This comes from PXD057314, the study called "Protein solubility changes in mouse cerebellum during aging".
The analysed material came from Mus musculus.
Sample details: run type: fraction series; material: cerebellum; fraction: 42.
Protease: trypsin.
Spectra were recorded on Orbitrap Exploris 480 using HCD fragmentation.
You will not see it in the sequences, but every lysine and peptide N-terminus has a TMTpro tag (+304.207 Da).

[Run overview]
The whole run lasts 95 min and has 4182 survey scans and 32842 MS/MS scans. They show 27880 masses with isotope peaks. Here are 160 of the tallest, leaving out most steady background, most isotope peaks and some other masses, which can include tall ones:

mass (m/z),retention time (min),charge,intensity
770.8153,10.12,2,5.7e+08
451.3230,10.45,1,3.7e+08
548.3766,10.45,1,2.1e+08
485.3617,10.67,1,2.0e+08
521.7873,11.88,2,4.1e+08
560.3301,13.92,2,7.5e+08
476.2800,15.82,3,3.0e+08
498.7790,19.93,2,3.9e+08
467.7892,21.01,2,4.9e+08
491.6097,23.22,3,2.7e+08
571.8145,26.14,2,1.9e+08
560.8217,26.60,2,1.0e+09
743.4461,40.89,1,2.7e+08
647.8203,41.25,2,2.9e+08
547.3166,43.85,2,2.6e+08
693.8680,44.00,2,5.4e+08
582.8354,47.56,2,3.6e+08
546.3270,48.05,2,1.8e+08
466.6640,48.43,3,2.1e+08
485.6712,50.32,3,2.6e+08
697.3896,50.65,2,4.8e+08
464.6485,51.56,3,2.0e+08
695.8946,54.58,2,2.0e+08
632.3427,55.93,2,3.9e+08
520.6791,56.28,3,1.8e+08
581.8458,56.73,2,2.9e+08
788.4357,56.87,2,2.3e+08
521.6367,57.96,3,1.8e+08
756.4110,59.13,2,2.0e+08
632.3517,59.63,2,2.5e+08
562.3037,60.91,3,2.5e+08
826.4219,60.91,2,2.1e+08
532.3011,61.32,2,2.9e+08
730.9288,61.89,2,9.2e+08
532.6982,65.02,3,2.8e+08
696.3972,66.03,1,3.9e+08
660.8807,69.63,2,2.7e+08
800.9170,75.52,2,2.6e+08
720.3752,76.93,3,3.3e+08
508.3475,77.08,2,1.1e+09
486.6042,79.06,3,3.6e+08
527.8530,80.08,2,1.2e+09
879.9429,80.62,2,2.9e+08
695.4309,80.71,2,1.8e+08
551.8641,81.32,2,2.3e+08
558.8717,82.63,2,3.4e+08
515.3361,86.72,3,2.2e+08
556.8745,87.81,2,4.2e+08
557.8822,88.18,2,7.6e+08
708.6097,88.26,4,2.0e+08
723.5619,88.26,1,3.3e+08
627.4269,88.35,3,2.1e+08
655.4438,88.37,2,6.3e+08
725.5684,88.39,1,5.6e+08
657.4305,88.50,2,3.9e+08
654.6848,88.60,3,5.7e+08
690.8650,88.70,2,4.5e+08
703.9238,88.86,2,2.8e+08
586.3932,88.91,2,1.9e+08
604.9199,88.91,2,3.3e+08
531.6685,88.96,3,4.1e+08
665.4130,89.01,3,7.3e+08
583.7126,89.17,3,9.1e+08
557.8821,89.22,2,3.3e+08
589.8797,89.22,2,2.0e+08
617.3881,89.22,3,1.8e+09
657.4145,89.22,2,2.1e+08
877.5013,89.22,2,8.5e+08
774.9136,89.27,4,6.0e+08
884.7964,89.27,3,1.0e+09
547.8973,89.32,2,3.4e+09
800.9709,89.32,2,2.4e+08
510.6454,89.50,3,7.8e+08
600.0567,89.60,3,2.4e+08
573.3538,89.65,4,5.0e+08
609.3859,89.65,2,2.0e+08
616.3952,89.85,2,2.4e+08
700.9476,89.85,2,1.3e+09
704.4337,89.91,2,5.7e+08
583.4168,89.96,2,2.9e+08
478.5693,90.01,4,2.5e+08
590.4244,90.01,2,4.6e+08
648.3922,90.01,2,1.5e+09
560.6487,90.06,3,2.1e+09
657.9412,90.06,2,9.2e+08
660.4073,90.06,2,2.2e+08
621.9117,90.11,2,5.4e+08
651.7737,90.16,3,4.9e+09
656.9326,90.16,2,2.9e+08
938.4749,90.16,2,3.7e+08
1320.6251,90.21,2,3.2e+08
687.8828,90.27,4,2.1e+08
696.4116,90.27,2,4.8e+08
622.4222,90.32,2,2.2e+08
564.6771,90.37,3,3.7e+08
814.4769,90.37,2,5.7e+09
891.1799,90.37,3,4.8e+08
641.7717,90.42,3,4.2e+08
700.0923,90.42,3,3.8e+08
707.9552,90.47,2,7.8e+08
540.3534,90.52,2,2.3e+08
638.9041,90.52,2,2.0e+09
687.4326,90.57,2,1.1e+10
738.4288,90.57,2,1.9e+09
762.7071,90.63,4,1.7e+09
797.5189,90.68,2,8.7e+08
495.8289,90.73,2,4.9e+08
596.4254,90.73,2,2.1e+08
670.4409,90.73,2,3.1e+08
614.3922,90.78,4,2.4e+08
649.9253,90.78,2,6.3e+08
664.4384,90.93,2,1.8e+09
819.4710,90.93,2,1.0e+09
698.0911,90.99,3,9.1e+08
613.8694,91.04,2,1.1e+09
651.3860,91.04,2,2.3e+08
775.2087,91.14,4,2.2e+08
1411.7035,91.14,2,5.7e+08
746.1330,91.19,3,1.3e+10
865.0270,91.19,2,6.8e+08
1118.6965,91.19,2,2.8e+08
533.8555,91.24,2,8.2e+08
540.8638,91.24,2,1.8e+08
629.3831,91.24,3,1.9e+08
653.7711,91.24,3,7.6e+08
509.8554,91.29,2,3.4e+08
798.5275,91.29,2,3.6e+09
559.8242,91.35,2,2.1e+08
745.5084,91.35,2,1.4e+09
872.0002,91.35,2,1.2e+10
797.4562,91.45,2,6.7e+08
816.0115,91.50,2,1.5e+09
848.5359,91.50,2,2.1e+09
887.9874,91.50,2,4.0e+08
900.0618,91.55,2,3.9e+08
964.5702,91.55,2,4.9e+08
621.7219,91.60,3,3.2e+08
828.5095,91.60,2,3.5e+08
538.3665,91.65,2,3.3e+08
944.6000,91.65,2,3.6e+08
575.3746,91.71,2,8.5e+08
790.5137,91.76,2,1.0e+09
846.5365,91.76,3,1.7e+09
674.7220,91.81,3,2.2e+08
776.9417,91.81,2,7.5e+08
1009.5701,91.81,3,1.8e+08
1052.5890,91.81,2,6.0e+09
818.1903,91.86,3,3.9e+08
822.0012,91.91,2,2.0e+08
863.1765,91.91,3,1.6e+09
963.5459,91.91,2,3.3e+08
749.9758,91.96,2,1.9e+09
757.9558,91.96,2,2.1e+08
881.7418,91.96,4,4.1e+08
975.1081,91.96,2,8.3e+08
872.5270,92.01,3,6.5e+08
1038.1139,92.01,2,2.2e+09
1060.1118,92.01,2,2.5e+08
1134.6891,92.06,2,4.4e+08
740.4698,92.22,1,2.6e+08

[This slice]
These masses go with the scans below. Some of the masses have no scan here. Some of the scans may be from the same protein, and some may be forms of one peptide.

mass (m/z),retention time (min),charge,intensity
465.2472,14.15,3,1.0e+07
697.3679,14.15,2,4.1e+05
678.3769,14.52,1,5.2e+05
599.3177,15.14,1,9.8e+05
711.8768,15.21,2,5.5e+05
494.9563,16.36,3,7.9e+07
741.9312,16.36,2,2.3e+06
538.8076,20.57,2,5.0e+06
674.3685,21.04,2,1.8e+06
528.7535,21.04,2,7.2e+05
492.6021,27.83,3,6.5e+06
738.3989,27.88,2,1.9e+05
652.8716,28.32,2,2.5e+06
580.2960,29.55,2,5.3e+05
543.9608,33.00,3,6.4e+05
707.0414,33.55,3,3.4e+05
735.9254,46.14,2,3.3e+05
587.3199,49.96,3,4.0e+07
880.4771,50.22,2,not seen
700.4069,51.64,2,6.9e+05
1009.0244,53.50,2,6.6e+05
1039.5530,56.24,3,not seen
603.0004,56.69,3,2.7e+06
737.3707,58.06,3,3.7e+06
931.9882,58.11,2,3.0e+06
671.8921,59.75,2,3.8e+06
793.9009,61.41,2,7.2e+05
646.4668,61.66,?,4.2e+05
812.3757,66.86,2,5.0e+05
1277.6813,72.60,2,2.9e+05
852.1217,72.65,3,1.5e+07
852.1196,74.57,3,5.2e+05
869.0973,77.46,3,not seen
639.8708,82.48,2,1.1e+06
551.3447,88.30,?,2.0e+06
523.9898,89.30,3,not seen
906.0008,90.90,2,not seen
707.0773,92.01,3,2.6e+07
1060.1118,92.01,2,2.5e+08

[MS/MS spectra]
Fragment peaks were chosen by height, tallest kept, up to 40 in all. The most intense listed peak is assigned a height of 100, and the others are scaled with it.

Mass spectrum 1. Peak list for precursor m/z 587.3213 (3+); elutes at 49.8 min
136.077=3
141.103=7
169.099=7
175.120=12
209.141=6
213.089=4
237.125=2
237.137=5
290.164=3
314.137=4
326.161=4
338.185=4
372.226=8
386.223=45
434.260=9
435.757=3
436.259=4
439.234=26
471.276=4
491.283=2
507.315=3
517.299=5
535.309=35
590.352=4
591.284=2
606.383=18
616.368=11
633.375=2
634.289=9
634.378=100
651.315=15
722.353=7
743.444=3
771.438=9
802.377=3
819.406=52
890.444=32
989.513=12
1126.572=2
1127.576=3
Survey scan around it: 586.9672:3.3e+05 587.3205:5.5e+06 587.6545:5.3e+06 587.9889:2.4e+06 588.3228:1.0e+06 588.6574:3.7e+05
Annotation:
634.378,b3+
819.406,y7+
386.223,b4++
535.309,b2+
890.444,y8+
439.234,y3+
606.383,a3+
651.315,y5+
175.120,y1+
989.513,y9+
616.368,b3-H2O+
771.438,b4+
434.260,b1+
634.289,y5-NH3+
169.099,AP internal
722.353,y6+
141.103,AP-CO internal
209.141,VH-CO internal
517.299,b2-H2O+
237.137,VH internal
314.137,PDT internal
213.089,PD internal
471.276,b6++
338.185,y2+
326.161,y5++
743.444,a4+
435.757,b5++
802.377,y7-NH3+
136.077,immonium Y
507.315,a2+
1126.572,y10+
Sequences that fit: {"ETVHVAPAPDTYR": "99%"}

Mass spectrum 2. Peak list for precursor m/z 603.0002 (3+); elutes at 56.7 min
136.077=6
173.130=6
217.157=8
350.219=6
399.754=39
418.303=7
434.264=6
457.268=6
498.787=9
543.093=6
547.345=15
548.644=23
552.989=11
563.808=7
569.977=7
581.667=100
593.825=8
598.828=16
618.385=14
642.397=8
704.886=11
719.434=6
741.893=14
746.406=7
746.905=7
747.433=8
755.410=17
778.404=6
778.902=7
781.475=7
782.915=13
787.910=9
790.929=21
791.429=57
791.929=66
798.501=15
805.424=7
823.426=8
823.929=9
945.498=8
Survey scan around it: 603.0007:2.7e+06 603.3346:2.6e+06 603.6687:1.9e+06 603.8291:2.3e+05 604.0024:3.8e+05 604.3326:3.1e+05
Annotation:
581.667,precursor-CH4SO+++
399.754,y7++
547.345,b2+
798.501,y7+
618.385,b3+
217.157,y2+
945.498,b6-CH4SO+
747.433,b4+
642.397,y6+
418.303,b1+
781.475,y7-NH3+
719.434,a4+
457.268,y8++
Sequences that fit: {"LEAEM[Oxidation]DRRPATVV": "99%"}

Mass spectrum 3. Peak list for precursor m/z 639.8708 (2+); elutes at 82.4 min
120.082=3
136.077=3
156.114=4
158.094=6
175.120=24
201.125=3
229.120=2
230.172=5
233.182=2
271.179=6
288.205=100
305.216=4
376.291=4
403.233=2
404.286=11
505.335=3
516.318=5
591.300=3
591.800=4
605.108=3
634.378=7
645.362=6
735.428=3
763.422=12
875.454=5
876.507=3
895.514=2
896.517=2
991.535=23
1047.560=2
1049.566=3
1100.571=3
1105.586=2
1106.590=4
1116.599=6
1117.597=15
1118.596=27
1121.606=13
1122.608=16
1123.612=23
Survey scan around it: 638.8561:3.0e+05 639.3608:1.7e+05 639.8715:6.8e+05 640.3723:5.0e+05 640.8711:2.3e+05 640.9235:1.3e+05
Annotation:
288.205,y2+
175.120,y1+
991.535,b6+
763.422,b4+
404.286,b1+
634.378,b3+
271.179,y2-NH3+
158.094,y1-NH3+
645.362,y5+
875.454,y7+
516.318,y4+
376.291,a1+
305.216,tag ion
876.507,b5+
201.125,LD-CO internal
735.428,a4+
505.335,b2+
403.233,y3+
229.120,LD internal
Sequences that fit: {"VTEELDLR": "99%"}

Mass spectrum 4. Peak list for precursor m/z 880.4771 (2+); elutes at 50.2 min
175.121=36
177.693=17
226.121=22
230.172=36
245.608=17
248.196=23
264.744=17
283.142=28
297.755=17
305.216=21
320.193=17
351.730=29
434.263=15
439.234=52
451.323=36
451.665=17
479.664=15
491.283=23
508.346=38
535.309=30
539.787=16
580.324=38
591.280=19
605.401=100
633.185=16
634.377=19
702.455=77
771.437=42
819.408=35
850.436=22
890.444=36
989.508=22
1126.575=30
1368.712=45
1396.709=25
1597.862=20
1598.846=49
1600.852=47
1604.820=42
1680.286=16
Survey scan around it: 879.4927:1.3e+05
The same neutral mass as scan 1, at another charge and at about the same time. Shared peaks include scan 1's b3+, b4+, y1+, y3+, y7+, y8+, y9+ and y10+.
Annotation:
439.234,y3+
771.437,b4+
890.444,y8+
175.121,y1+
819.408,y7+
1126.575,y10+
535.309,b2+
989.508,y9+
305.216,tag ion
634.377,b3+
434.263,b1+
Sequences that fit: {"ETVHVAPAPDTYR": "99%"}

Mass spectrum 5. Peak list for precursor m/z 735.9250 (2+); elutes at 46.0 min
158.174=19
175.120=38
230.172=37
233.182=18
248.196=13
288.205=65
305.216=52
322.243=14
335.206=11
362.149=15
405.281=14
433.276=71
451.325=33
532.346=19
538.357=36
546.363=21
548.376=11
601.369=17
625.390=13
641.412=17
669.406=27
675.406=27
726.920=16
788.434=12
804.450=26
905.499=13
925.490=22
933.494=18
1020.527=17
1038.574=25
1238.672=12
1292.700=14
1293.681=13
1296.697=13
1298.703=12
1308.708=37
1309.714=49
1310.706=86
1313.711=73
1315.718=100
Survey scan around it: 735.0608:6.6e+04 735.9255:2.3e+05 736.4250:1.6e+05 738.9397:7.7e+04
Annotation:
433.276,b1+
305.216,tag ion
538.357,y2+
451.325,y1+
675.406,b3+
804.450,b4+
1038.574,y6+
925.490,y5+
546.363,b2+
933.494,b5+
1020.527,b6+
726.920,precursor-H2O++
405.281,a1+
905.499,a5+
Sequences that fit: {"QLEEESK": "99%"}

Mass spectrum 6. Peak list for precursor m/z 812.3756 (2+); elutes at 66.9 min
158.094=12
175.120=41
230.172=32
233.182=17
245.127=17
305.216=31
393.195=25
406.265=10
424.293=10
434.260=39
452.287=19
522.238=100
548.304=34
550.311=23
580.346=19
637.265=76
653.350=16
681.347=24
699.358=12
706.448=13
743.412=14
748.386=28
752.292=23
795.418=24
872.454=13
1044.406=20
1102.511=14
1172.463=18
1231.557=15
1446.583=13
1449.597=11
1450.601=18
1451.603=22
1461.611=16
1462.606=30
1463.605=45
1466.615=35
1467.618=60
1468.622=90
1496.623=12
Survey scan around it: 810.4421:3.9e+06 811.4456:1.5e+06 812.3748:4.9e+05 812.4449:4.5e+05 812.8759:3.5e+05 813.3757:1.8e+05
Annotation:
522.238,y4+
637.265,y5+
175.120,y1+
305.216,tag ion
393.195,y3+
752.292,y6+
1044.406,y8+
580.346,b2+
452.287,b1+
1172.463,y9+
245.127,y2-NH3+
1231.557,b7+
1102.511,b6+
743.412,b3+
872.454,b4+
158.094,y1-NH3+
424.293,a1+
Sequences that fit: {"FQYEDDEMSR": "99%"}

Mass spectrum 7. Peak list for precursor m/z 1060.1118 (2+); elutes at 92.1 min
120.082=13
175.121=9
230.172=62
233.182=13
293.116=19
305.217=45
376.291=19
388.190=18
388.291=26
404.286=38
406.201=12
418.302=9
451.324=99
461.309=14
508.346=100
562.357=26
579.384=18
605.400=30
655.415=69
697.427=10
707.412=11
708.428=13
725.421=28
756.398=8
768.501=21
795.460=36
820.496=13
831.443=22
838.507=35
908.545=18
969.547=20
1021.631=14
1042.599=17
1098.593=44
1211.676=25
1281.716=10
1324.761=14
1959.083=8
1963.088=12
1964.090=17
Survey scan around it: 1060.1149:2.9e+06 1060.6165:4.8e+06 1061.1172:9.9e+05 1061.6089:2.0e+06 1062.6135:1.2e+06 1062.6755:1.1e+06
Annotation:
451.324,y1+
305.217,tag ion
1098.593,b7+
404.286,b1+
795.460,y4+
838.507,b5+
725.421,b4+
562.357,b3+
1211.676,b8+
969.547,b6+
376.291,a1+
908.545,y5+
579.384,y2+
1021.631,y6+
461.309,b2+
1324.761,b9+
820.496,b5-H2O+
708.428,y3+
707.412,b4-H2O+
697.427,a4+
1281.716,y8+
Sequences that fit: {"VGTYLMELLSEQK": "99%"}

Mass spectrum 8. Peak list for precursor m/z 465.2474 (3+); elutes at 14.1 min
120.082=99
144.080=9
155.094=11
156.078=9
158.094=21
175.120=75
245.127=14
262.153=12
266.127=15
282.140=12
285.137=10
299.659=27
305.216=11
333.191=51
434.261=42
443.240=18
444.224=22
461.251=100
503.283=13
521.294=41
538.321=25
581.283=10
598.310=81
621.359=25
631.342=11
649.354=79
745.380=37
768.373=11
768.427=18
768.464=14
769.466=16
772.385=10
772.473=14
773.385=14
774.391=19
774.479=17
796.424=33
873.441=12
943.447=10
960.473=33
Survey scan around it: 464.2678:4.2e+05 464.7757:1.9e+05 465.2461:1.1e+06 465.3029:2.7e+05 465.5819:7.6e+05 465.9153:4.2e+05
Annotation:
461.251,y4+
120.082,immonium F
598.310,y5+
649.354,b3+
175.120,y1+
333.191,y3+
434.261,b1+
521.294,b2+
745.380,y6+
960.473,y8+
796.424,b4+
299.659,y5++
621.359,a3+
444.224,y4-NH3+
158.094,y1-NH3+
443.240,y4-H2O+
768.427,a4+
266.127,HQ internal
245.127,y2-NH3+
503.283,b2-H2O+
262.153,y2+
873.441,y7+
305.216,tag ion
631.342,b3-H2O+
285.137,FH internal
943.447,y8-NH3+
581.283,y5-NH3+
Sequences that fit: {"ESQFHQASR": "99%"}

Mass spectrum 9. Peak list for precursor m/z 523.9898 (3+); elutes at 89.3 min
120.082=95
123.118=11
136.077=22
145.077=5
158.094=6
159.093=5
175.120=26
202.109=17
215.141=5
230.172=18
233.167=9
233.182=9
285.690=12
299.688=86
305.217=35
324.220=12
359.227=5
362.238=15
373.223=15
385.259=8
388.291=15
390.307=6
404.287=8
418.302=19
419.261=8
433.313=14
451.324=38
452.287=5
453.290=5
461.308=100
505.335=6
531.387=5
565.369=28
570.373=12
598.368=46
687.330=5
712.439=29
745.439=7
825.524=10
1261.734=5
Annotation:
461.308,b2+
120.082,immonium F
299.688,b3++
598.368,b3+
451.324,y1+
305.217,tag ion
712.439,y3+
565.369,y2+
373.223,b4++
362.238,b1+
433.313,a2+
570.373,a3+
825.524,y4+
745.439,b4+
Sequences that fit: {"GVHFIFNK": "99%"}

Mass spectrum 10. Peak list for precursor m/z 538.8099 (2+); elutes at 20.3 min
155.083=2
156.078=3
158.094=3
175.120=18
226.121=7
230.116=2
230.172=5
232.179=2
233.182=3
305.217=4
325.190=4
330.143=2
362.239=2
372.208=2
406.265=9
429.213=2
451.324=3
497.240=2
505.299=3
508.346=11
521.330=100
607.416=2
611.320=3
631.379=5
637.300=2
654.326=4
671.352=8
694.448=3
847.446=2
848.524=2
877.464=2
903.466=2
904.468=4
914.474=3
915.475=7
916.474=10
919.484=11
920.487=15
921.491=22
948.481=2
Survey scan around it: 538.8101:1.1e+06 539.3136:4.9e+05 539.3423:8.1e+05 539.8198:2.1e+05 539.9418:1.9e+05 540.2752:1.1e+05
Annotation:
175.120,y1+
406.265,b1+
671.352,y6+
631.379,b3+
654.326,y6-NH3+
305.217,tag ion
158.094,y1-NH3+
429.213,y4-NH3+
330.143,y3-NH3+
Sequences that fit: {"TPQVGDR": "95%"}

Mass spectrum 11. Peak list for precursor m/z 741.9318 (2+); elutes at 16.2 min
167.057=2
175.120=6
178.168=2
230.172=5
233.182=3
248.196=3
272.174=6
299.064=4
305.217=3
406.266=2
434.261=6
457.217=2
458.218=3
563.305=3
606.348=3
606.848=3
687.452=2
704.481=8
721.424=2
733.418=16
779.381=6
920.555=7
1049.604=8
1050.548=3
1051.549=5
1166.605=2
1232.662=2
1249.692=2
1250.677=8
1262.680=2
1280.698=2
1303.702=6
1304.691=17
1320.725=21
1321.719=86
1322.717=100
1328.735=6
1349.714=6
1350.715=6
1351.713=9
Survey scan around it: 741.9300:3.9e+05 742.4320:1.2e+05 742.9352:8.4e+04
Annotation:
733.418,precursor-NH3++
1049.604,y6+
704.481,y3+
920.555,y5+
175.120,y1+
434.261,b1+
779.381,b4+
272.174,y2+
305.217,tag ion
563.305,b2+
606.848,b5++ M+1
606.348,b5++
406.266,a1+
687.452,y3-NH3+
Sequences that fit: {"EESEKPR": "99%"}

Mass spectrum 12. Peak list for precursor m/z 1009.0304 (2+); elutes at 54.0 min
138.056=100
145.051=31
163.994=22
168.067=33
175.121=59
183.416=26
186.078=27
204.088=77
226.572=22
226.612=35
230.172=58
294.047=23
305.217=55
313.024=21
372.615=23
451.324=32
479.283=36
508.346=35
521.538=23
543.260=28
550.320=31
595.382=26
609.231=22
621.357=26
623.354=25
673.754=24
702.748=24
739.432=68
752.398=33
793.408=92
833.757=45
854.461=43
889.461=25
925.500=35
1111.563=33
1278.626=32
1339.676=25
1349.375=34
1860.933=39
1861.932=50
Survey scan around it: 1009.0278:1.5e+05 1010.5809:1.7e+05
Annotation:
793.408,b6+
739.432,y5+
305.217,tag ion
854.461,y6+
479.283,b2+
508.346,y2+
925.500,y7+
1111.563,y9+
451.324,y1+
1278.626,b11+
550.320,b3+
595.382,y3+
621.357,b4+
1339.676,y11+
Sequences that fit: {"SSAAGDIGEADGSSGK": "99%"}

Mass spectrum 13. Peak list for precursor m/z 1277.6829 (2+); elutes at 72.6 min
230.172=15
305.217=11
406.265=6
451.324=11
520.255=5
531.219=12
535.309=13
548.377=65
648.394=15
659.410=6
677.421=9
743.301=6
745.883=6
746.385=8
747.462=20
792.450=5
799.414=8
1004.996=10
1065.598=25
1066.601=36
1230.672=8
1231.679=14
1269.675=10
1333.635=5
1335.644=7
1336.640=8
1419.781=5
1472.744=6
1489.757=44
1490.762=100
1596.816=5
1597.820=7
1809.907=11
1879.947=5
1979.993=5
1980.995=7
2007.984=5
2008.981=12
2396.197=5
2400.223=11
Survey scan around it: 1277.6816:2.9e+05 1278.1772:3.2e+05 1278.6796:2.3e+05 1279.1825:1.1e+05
Annotation:
548.377,y2+
1489.757,b11+
1065.598,y6+
747.462,b4+
648.394,b3+
535.309,b2+
451.324,y1+
305.217,tag ion
1269.675,b9-H2O+
677.421,y3+
1230.672,b8+
659.410,y3-H2O+
406.265,b1+
Sequences that fit: {"TEIVPDRDGSDPYQEPK": "99%"}

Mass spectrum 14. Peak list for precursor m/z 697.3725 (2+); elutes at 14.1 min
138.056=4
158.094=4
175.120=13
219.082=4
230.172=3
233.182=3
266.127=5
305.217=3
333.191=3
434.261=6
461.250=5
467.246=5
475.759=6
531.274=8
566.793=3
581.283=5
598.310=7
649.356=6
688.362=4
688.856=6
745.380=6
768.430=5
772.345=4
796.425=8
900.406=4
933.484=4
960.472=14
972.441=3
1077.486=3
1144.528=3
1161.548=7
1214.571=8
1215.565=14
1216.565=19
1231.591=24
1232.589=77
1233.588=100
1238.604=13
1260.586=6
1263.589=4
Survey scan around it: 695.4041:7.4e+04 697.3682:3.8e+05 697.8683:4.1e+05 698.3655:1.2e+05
The same neutral mass as scan 8, in a different charge state and at about the same time. Shared peaks include scan 8's b3+, b4+, y1+, y3+, y4+, y5+, y6+ and y8+.
Annotation:
960.472,y8+
175.120,y1+
531.274,b6++
796.425,b4+
598.310,y5+
649.356,b3+
688.856,precursor-NH3++
434.261,b1+
745.380,y6+
461.250,y4+
581.283,y5-NH3+
467.246,b5++
768.430,a4+
933.484,b5+
158.094,y1-NH3+
688.362,precursor-H2O++
333.191,y3+
566.793,b7++
305.217,tag ion
Sequences that fit: {"ESQFHQASR": "90%"}

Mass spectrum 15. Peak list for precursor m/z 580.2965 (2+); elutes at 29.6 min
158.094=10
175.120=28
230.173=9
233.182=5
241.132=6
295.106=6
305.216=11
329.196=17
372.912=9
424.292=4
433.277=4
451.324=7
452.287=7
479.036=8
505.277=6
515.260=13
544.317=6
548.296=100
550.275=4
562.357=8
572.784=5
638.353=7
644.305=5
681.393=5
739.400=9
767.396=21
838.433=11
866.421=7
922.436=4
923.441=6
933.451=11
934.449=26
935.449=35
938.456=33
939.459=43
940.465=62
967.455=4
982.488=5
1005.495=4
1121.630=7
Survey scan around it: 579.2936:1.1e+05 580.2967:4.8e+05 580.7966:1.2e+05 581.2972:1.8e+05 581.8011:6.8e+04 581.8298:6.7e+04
Annotation:
548.296,precursor-CH4SO++
175.120,y1+
767.396,b4+
329.196,y3-CH4SO+
515.260,y5-CH4SO+
838.433,b5+
305.216,tag ion
158.094,y1-NH3+
739.400,a4+
452.287,b1+
638.353,b3+
644.305,y6-CH4SO+
424.292,a1+
967.455,b6-H2O+
Sequences that fit: {"FEGEAM[Oxidation]R": "85%"}

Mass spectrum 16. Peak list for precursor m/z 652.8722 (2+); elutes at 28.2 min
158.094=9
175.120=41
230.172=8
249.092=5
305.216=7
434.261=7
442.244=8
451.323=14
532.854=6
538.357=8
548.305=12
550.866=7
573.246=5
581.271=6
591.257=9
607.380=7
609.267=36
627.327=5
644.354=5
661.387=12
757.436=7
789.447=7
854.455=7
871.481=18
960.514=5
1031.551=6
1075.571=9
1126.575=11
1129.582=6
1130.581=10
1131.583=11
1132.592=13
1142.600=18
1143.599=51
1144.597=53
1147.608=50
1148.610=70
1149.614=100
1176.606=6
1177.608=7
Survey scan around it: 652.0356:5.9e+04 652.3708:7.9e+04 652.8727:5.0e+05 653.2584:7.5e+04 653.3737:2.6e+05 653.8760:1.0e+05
Annotation:
175.120,y1+
871.481,y8+
548.305,b2+
661.387,b3+
158.094,y1-NH3+
442.244,y4-NH3+
854.455,y8-NH3+
305.216,tag ion
434.261,b1+
757.436,y7+
789.447,b4+
1031.551,b7+
644.354,y6+
960.514,b6+
627.327,y6-NH3+
Sequences that fit: {"ENLQGNAVR": "99%"}

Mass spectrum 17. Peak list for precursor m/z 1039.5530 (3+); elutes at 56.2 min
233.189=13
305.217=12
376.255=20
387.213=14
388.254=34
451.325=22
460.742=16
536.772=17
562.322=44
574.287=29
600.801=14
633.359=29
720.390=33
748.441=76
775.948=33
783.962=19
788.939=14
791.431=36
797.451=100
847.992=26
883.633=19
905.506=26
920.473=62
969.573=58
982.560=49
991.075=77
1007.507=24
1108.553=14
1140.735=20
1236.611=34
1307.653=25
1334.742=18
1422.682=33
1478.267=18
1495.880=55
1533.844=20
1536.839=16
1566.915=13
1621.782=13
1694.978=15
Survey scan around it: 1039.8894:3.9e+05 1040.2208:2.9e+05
Annotation:
748.441,y8++
920.473,b7+
1495.880,y8+
562.322,b3+
791.431,b6+
1236.611,b11+
1422.682,b13+
720.390,b5+
633.359,b4+
905.506,y12++
847.992,y11++
1307.653,b12+
1007.507,b8+
451.325,y1+
1140.735,y5+
376.255,b1+
883.633,y2+
783.962,y9++
1694.978,y11+
1108.553,b9+
1621.782,b16+
1566.915,y9+
305.217,tag ion
Sequences that fit: {"AGEASAESTGAADGAAPEEGEAKK": "99%"}

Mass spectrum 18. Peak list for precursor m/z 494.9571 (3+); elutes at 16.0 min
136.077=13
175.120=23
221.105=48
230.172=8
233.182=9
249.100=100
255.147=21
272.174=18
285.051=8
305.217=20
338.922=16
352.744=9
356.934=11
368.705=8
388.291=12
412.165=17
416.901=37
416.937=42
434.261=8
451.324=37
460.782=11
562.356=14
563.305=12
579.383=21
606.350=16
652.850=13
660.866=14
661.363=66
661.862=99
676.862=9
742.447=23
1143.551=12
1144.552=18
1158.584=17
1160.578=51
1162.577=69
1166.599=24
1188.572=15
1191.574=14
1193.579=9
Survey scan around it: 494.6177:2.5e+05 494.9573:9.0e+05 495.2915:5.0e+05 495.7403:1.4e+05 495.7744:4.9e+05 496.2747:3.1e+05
The same neutral mass as scan 11, at another charge and at about the same time. Shared peaks include that scan's b1+, b2+, b5++, y1+ and y2+.
Annotation:
175.120,y1+
255.147,y2-NH3+
305.217,tag ion
272.174,y2+
606.350,b5++
563.305,b2+
460.782,y5++
352.744,y3++
434.261,b1+
Sequences that fit: {"EESEKPR": "90%"}

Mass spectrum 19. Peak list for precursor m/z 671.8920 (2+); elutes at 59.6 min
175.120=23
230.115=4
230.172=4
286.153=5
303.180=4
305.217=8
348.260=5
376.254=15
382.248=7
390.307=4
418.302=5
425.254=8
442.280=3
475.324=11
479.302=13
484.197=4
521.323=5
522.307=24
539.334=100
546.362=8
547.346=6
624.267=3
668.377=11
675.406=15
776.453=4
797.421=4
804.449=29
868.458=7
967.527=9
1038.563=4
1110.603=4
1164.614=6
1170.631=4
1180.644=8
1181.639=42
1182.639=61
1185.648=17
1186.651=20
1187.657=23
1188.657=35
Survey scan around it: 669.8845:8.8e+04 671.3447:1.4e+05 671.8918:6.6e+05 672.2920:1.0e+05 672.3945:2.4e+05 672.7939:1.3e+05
Annotation:
539.334,y5+
804.449,b5+
522.307,y5-NH3+
175.120,y1+
376.254,b1+
675.406,b4+
668.377,y6+
475.324,b2+
967.527,y9+
546.362,b3+
305.217,tag ion
425.254,y4-NH3+
868.458,y8+
348.260,a1+
797.421,y7+
776.453,a5+
442.280,y4+
Sequences that fit: {"AVAEEPPGLR": "99%"}

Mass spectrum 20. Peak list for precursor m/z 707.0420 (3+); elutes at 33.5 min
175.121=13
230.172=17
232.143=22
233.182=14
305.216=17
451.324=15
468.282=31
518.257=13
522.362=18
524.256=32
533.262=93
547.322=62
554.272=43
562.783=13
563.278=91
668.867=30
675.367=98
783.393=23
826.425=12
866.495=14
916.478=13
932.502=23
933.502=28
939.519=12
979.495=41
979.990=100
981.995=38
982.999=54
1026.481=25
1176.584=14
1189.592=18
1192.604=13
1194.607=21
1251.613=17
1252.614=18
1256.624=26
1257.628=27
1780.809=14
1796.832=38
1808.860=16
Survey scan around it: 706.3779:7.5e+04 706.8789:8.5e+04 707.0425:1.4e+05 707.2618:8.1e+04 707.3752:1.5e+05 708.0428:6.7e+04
Annotation:
547.322,y7++
468.282,b1+
668.867,y9++
1026.481,b6+
783.393,b4+
522.362,y2+
305.216,tag ion
451.324,y1+
866.495,y5+
826.425,y12++
Sequences that fit: {"YAEDQDARSEQAK": "99%"}

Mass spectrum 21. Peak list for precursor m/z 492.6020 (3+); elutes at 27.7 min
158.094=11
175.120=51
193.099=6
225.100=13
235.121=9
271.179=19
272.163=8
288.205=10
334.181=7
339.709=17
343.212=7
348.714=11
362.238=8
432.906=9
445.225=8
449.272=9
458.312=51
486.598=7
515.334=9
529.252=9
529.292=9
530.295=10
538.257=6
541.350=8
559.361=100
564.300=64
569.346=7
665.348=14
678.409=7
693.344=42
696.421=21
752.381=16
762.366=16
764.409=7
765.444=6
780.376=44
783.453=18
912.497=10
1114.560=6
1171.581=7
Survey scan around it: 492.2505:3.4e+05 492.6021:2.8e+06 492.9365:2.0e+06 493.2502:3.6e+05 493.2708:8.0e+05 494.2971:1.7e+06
Annotation:
559.361,y5+
564.300,b3+
458.312,y4+
175.120,y1+
780.376,b5+
693.344,b4+
696.421,y6+
271.179,y2-NH3+
783.453,y7+
339.709,y6-H2O++
762.366,b5-H2O+
752.381,a5+
665.348,a4+
225.100,SH internal
158.094,y1-NH3+
348.714,y6++
912.497,y8+
288.205,y2+
529.252,b8-H2O++
449.272,b2+
272.163,TGI internal
362.238,b1+
541.350,y5-H2O+
678.409,y6-H2O+
486.598,precursor-H2O+++
765.444,y7-H2O+
538.257,b8++
1114.560,y10+
Sequences that fit: {"GSDESHTGILR": "99%"}

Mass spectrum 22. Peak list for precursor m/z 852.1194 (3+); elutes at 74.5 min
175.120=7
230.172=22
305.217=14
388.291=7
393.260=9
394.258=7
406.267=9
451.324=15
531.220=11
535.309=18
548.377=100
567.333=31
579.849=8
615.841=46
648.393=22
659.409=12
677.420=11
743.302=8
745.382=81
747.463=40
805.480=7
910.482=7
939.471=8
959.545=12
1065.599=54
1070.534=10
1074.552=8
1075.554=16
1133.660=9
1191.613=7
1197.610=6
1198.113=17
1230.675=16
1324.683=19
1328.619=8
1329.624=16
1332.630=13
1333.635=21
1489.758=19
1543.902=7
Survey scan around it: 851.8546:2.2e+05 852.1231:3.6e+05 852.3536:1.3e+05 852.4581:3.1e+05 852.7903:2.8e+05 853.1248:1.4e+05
Same neutral mass as scan 13, at another charge, but 2 min later. Shared peaks include scan 13's b3+, b4+, b8+, b11+, y1+, y2+, y3+ and y6+.
Annotation:
548.377,y2+
745.382,b11++
1065.599,y6+
615.841,b8++
747.463,b4+
648.393,b3+
1489.758,b11+
1324.683,y9+
535.309,b2+
1230.675,b8+
451.324,y1+
305.217,tag ion
959.545,b6+
659.409,y3-H2O+
677.420,y3+
406.267,b1+
939.471,b14++
805.480,y4+
Sequences that fit: {"TEIVPDRDGSDPYQEPK": "99%"}

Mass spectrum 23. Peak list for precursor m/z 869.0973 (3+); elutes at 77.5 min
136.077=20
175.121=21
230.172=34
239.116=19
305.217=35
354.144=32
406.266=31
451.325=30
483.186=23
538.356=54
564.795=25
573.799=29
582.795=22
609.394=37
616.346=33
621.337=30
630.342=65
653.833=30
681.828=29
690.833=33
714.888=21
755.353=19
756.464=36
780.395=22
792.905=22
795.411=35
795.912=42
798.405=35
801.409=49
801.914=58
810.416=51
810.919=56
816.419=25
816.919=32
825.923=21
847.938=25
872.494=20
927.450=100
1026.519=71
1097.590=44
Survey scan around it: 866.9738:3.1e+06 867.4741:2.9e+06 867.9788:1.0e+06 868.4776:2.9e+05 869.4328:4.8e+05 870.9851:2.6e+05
Annotation:
927.450,b6+
1026.519,b7+
538.356,y2+
1097.590,y7+
609.394,y3+
756.464,y4+
305.217,tag ion
798.405,b5+
354.144,HTD internal
406.266,b1+
451.325,y1+
483.186,HTDE internal
780.395,b5-H2O+
Sequences that fit: {"TSSMSEVHTDEPEDFASK": "99%"}

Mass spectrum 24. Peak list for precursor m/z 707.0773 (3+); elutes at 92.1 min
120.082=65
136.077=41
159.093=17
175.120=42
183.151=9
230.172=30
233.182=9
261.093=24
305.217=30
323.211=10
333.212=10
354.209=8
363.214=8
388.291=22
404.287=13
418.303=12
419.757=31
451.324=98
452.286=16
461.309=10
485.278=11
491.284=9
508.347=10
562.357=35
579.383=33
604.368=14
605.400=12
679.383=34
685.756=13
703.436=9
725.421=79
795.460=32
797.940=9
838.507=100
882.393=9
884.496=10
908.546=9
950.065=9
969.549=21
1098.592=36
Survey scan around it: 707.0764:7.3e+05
Same neutral mass as scan 7, at another charge and at about the same time. Shared peaks include scan 7's b4+, b5+, b6+, b7+, y1+, y2+, y4+ and y5+.
Annotation:
838.507,b5+
451.324,y1+
725.421,b4+
136.077,immonium Y
1098.592,b7+
562.357,b3+
579.383,y2+
795.460,y4+
305.217,tag ion
261.093,ME internal
969.549,b6+
404.287,b1+
461.309,b2+
908.546,y5+
Sequences that fit: {"VGTYLMELLSEQK": "99%"}

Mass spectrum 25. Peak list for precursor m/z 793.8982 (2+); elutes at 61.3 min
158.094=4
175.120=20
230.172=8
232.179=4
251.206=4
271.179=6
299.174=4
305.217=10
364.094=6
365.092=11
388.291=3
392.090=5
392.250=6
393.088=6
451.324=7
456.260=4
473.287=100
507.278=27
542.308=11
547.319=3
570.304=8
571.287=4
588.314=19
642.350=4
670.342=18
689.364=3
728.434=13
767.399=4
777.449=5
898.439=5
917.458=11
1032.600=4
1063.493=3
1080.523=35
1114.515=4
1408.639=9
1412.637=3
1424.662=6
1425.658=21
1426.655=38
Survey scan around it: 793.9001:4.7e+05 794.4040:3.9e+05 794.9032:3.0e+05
Annotation:
473.287,y4+
1080.523,y9+
507.278,b2+
175.120,y1+
588.314,y5+
670.342,b3+
917.458,y8+
305.217,tag ion
570.304,y5-H2O+
392.250,b1+
271.179,y2-NH3+
898.439,b5+
158.094,y1-NH3+
1114.515,b7+
571.287,y5-NH3+
299.174,GQL internal
456.260,y4-NH3+
767.399,b4+
642.350,a3+
689.364,y6+
1063.493,y9-NH3+
Sequences that fit: {"SDYPMTDGQLR": "99%"}

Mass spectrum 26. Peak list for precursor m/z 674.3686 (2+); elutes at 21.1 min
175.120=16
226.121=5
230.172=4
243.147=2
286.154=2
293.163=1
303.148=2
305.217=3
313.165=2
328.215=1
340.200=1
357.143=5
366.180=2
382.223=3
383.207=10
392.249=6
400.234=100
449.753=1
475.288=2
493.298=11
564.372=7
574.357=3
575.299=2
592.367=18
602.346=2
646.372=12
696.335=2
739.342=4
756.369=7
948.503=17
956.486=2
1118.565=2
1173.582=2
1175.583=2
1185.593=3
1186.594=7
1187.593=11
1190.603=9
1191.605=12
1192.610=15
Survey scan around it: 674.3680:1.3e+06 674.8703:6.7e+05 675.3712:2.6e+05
Annotation:
400.234,y3+
592.367,b3+
948.503,b7+
175.120,y1+
493.298,b2+
383.207,y3-NH3+
564.372,a3+
756.369,y7+
392.249,b1+
226.121,PQ internal
357.143,PGSD internal
739.342,y7-NH3+
574.357,b3-H2O+
305.217,tag ion
382.223,y3-H2O+
286.154,y2-NH3+
956.486,y9+
475.288,b2-H2O+
Sequences that fit: {"STVPGSDPQR": "99%"}

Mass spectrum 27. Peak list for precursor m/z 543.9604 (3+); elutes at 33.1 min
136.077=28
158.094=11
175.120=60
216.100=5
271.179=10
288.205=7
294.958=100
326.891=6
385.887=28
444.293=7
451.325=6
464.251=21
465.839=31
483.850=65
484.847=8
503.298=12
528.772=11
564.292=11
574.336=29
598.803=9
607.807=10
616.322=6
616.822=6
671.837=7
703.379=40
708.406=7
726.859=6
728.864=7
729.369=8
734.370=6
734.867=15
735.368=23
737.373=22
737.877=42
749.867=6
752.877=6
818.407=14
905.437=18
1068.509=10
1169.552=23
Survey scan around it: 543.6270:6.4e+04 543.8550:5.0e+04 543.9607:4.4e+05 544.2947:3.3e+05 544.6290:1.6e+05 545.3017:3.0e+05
Annotation:
175.120,y1+
703.379,y6+
574.336,y5+
136.077,immonium Y
1169.552,y10+
464.251,b5++
905.437,y8+
818.407,y7+
503.298,y4+
528.772,b6++
158.094,y1-NH3+
564.292,b7++
271.179,y2-NH3+
607.807,b8++
1068.509,y9+
598.803,b8-H2O++
288.205,y2+
671.837,b9++
708.406,b3-NH3+
216.100,SQ internal
Sequences that fit: {"RTYSDEASQLR": "99%"}

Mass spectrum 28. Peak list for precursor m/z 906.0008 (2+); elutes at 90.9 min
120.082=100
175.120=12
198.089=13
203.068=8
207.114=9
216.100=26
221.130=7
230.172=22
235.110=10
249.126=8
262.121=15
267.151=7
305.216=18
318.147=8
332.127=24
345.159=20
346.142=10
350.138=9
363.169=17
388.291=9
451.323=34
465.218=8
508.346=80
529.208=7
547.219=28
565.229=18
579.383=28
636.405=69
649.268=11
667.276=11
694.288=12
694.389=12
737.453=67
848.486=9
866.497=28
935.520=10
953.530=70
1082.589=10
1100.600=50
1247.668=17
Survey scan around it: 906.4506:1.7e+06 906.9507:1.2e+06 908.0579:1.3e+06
Annotation:
120.082,immonium F
508.346,y2+
451.323,y1+
305.216,tag ion
694.389,b4+
Sequences that fit: {"FAGNPWYYGK": "90%"}

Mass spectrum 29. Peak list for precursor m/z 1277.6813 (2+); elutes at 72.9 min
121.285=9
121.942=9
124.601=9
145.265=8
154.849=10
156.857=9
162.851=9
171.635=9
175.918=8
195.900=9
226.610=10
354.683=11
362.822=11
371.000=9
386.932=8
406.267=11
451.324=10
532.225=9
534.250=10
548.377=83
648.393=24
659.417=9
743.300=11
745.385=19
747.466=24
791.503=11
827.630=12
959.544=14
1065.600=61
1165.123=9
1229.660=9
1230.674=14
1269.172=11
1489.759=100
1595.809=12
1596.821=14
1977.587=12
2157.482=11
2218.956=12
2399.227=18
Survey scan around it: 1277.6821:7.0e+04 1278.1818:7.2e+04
The same precursor as scan 13 and at about the same time. The peaks in common include that scan's b1+, b3+, b4+, b8+, b11+, y1+, y2+ and y6+.
Annotation:
1489.759,b11+
548.377,y2+
1065.600,y6+
648.393,b3+
747.466,b4+
745.385,b11++
1596.821,y11+ M+1
1230.674,b8+
959.544,b6+
1595.809,y11+
406.267,b1+
1269.172,precursor-NH3++
451.324,y1+
659.417,y3-H2O+
Sequences that fit: {"TEIVPDRDGSDPYQEPK": "99%"}

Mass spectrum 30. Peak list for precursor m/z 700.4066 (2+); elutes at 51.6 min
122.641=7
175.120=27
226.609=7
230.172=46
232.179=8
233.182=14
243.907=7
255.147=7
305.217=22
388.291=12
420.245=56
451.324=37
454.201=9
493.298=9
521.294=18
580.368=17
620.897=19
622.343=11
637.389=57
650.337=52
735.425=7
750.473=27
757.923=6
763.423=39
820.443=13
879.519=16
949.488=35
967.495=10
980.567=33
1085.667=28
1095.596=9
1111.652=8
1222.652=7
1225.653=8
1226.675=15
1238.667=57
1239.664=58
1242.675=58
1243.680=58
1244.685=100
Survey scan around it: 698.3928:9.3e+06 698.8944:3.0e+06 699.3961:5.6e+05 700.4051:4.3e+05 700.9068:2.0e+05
Annotation:
637.389,y3+
420.245,b1+
650.337,b3+
763.423,b4+
451.324,y1+
949.488,b6+
980.567,y6+
750.473,y4+
305.217,tag ion
521.294,b2+
580.368,y2+
879.519,y5+
820.443,b5+
622.343,a3+
493.298,a2+
735.425,a4+
Sequences that fit: {"DTELGEK": "90%"}

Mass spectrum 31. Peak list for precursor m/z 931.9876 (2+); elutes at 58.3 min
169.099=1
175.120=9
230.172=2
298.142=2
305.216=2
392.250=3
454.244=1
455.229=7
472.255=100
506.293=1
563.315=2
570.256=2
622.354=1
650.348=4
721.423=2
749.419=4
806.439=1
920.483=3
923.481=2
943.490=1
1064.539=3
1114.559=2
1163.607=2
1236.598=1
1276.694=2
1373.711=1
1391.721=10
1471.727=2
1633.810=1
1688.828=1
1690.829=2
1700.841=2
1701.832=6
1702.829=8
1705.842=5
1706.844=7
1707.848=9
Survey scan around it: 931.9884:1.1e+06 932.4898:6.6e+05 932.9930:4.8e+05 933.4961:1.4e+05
Annotation:
472.255,y4+
1391.721,b13+
175.120,y1+
455.229,y4-NH3+
749.419,b6+
650.348,b5+
392.250,b1+
1064.539,b10+
920.483,b8+
1114.559,y11+
305.216,tag ion
1471.727,y16+
1163.607,b11+
1276.694,b12+
298.142,PAE internal
563.315,b4+
923.481,precursor-NH3++
570.256,y5-NH3+
721.423,a6+
454.244,y4-H2O+
806.439,b7+
169.099,PA internal
1373.711,b13-H2O+
622.354,a5+
506.293,b3+
943.490,y9+
Sequences that fit: {"SGGGSVGNGSVLDPAER": "99%"}

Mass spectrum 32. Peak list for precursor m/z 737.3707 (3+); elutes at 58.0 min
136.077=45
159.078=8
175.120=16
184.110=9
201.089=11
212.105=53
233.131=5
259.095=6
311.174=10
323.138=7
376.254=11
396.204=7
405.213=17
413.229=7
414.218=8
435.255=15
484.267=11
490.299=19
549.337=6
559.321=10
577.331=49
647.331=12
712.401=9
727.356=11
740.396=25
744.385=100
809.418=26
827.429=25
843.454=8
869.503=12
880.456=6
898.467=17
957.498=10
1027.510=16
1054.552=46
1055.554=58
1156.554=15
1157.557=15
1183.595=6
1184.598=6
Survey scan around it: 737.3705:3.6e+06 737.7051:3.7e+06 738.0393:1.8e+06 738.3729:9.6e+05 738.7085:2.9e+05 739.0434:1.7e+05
Annotation:
744.385,y6+
1055.554,y9+ M+1
212.105,PN internal
577.331,b3+
1054.552,y9+
136.077,immonium Y
809.418,b5-H2O+
827.429,b5+
740.396,b4+
490.299,b2+
898.467,b6+
1027.510,b7+
175.120,y1+
1157.557,b8+ M+1
1156.554,b8+
647.331,y5+
484.267,y4+
376.254,b1+
727.356,y6-NH3+
201.089,AE internal
311.174,PNV internal
957.498,y8+
559.321,b3-H2O+
712.401,a4+
184.110,PN-CO internal
843.454,y7+
159.078,SA internal
396.204,y3-NH3+
413.229,y3+
259.095,EE internal
880.456,b6-H2O+
1184.598,y10+ M+1
549.337,a3+
1183.595,y10+
Sequences that fit: {"ANSYSAEEPNVPYAHTR": "99%"}

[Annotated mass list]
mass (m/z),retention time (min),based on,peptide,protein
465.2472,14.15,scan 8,ESQFHQASR,Iqsec2
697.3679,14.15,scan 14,ESQFHQASR,Iqsec2
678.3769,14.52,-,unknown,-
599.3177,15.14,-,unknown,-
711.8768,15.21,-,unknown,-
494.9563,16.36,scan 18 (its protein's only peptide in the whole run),EESEKPR,Cbx1 (rests on one peptide)
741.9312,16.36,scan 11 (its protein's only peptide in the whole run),EESEKPR,Cbx1 (rests on one peptide)
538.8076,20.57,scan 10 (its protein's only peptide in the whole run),TPQVGDR,Ccar1 (rests on one peptide)
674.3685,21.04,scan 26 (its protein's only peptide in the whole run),STVPGSDPQR,Mitochondrial protein C2orf69 homolog (Q9D9H8) (rests on one peptide)
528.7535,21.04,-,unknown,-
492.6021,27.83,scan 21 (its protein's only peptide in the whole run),GSDESHTGILR,Msrb2 (rests on one peptide)
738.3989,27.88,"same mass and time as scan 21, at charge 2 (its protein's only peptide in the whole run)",GSDESHTGILR,Msrb2 (rests on one peptide)
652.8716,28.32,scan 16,ENLQGNAVR,Etnppl
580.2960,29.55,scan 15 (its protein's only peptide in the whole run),FEGEAM[Oxidation]R,Sat2 (rests on one peptide)
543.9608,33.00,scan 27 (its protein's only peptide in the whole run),RTYSDEASQLR,Rab11fip5 (rests on one peptide)
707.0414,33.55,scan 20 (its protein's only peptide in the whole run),YAEDQDARSEQAK,Pja1 (rests on one peptide)
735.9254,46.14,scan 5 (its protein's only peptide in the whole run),QLEEESK,Myh4 (or a close relative) (rests on one peptide)
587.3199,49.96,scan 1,ETVHVAPAPDTYR,Etnppl
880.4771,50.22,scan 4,ETVHVAPAPDTYR,Etnppl
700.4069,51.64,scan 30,DTELGEK,-
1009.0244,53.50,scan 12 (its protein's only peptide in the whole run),SSAAGDIGEADGSSGK,Brd8 (rests on one peptide)
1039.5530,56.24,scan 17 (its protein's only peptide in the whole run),AGEASAESTGAADGAAPEEGEAKK,Basp1 (rests on one peptide)
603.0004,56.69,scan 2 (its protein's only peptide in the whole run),LEAEM[Oxidation]DRRPATVV,Plcb4 (rests on one peptide)
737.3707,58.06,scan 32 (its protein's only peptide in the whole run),ANSYSAEEPNVPYAHTR,Trpm3 (rests on one peptide)
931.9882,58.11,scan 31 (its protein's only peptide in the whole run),SGGGSVGNGSVLDPAER,Plec (rests on one peptide)
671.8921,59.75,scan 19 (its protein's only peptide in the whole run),AVAEEPPGLR,Abcf1 (rests on one peptide)
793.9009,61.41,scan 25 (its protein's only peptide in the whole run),SDYPMTDGQLR,Ubtd1 (or a close relative) (rests on one peptide)
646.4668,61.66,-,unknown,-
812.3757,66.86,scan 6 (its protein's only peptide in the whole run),FQYEDDEMSR,Telo2 (rests on one peptide)
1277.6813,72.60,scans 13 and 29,TEIVPDRDGSDPYQEPK,Pcyt2
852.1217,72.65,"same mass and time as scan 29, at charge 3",TEIVPDRDGSDPYQEPK,Pcyt2
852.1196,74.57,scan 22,TEIVPDRDGSDPYQEPK,Pcyt2
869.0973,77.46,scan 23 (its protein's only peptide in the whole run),TSSMSEVHTDEPEDFASK,Slc8a3 (rests on one peptide)
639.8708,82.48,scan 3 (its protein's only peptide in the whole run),VTEELDLR,Fam184a (rests on one peptide)
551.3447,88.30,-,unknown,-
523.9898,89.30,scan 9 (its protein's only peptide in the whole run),GVHFIFNK,Cybb (rests on one peptide)
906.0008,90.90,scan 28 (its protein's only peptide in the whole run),FAGNPWYYGK,Nck1 (rests on one peptide)
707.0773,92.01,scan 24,VGTYLMELLSEQK,Etnppl
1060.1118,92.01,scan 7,VGTYLMELLSEQK,Etnppl

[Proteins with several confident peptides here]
- Scans 1, 4, 7, 16 and 24: 3 peptides of Ethanolamine-phosphate phospho-lyase (Etnppl, Q8BWU8). These scans cover residues 163-175 and 330-351 of its 499 residues.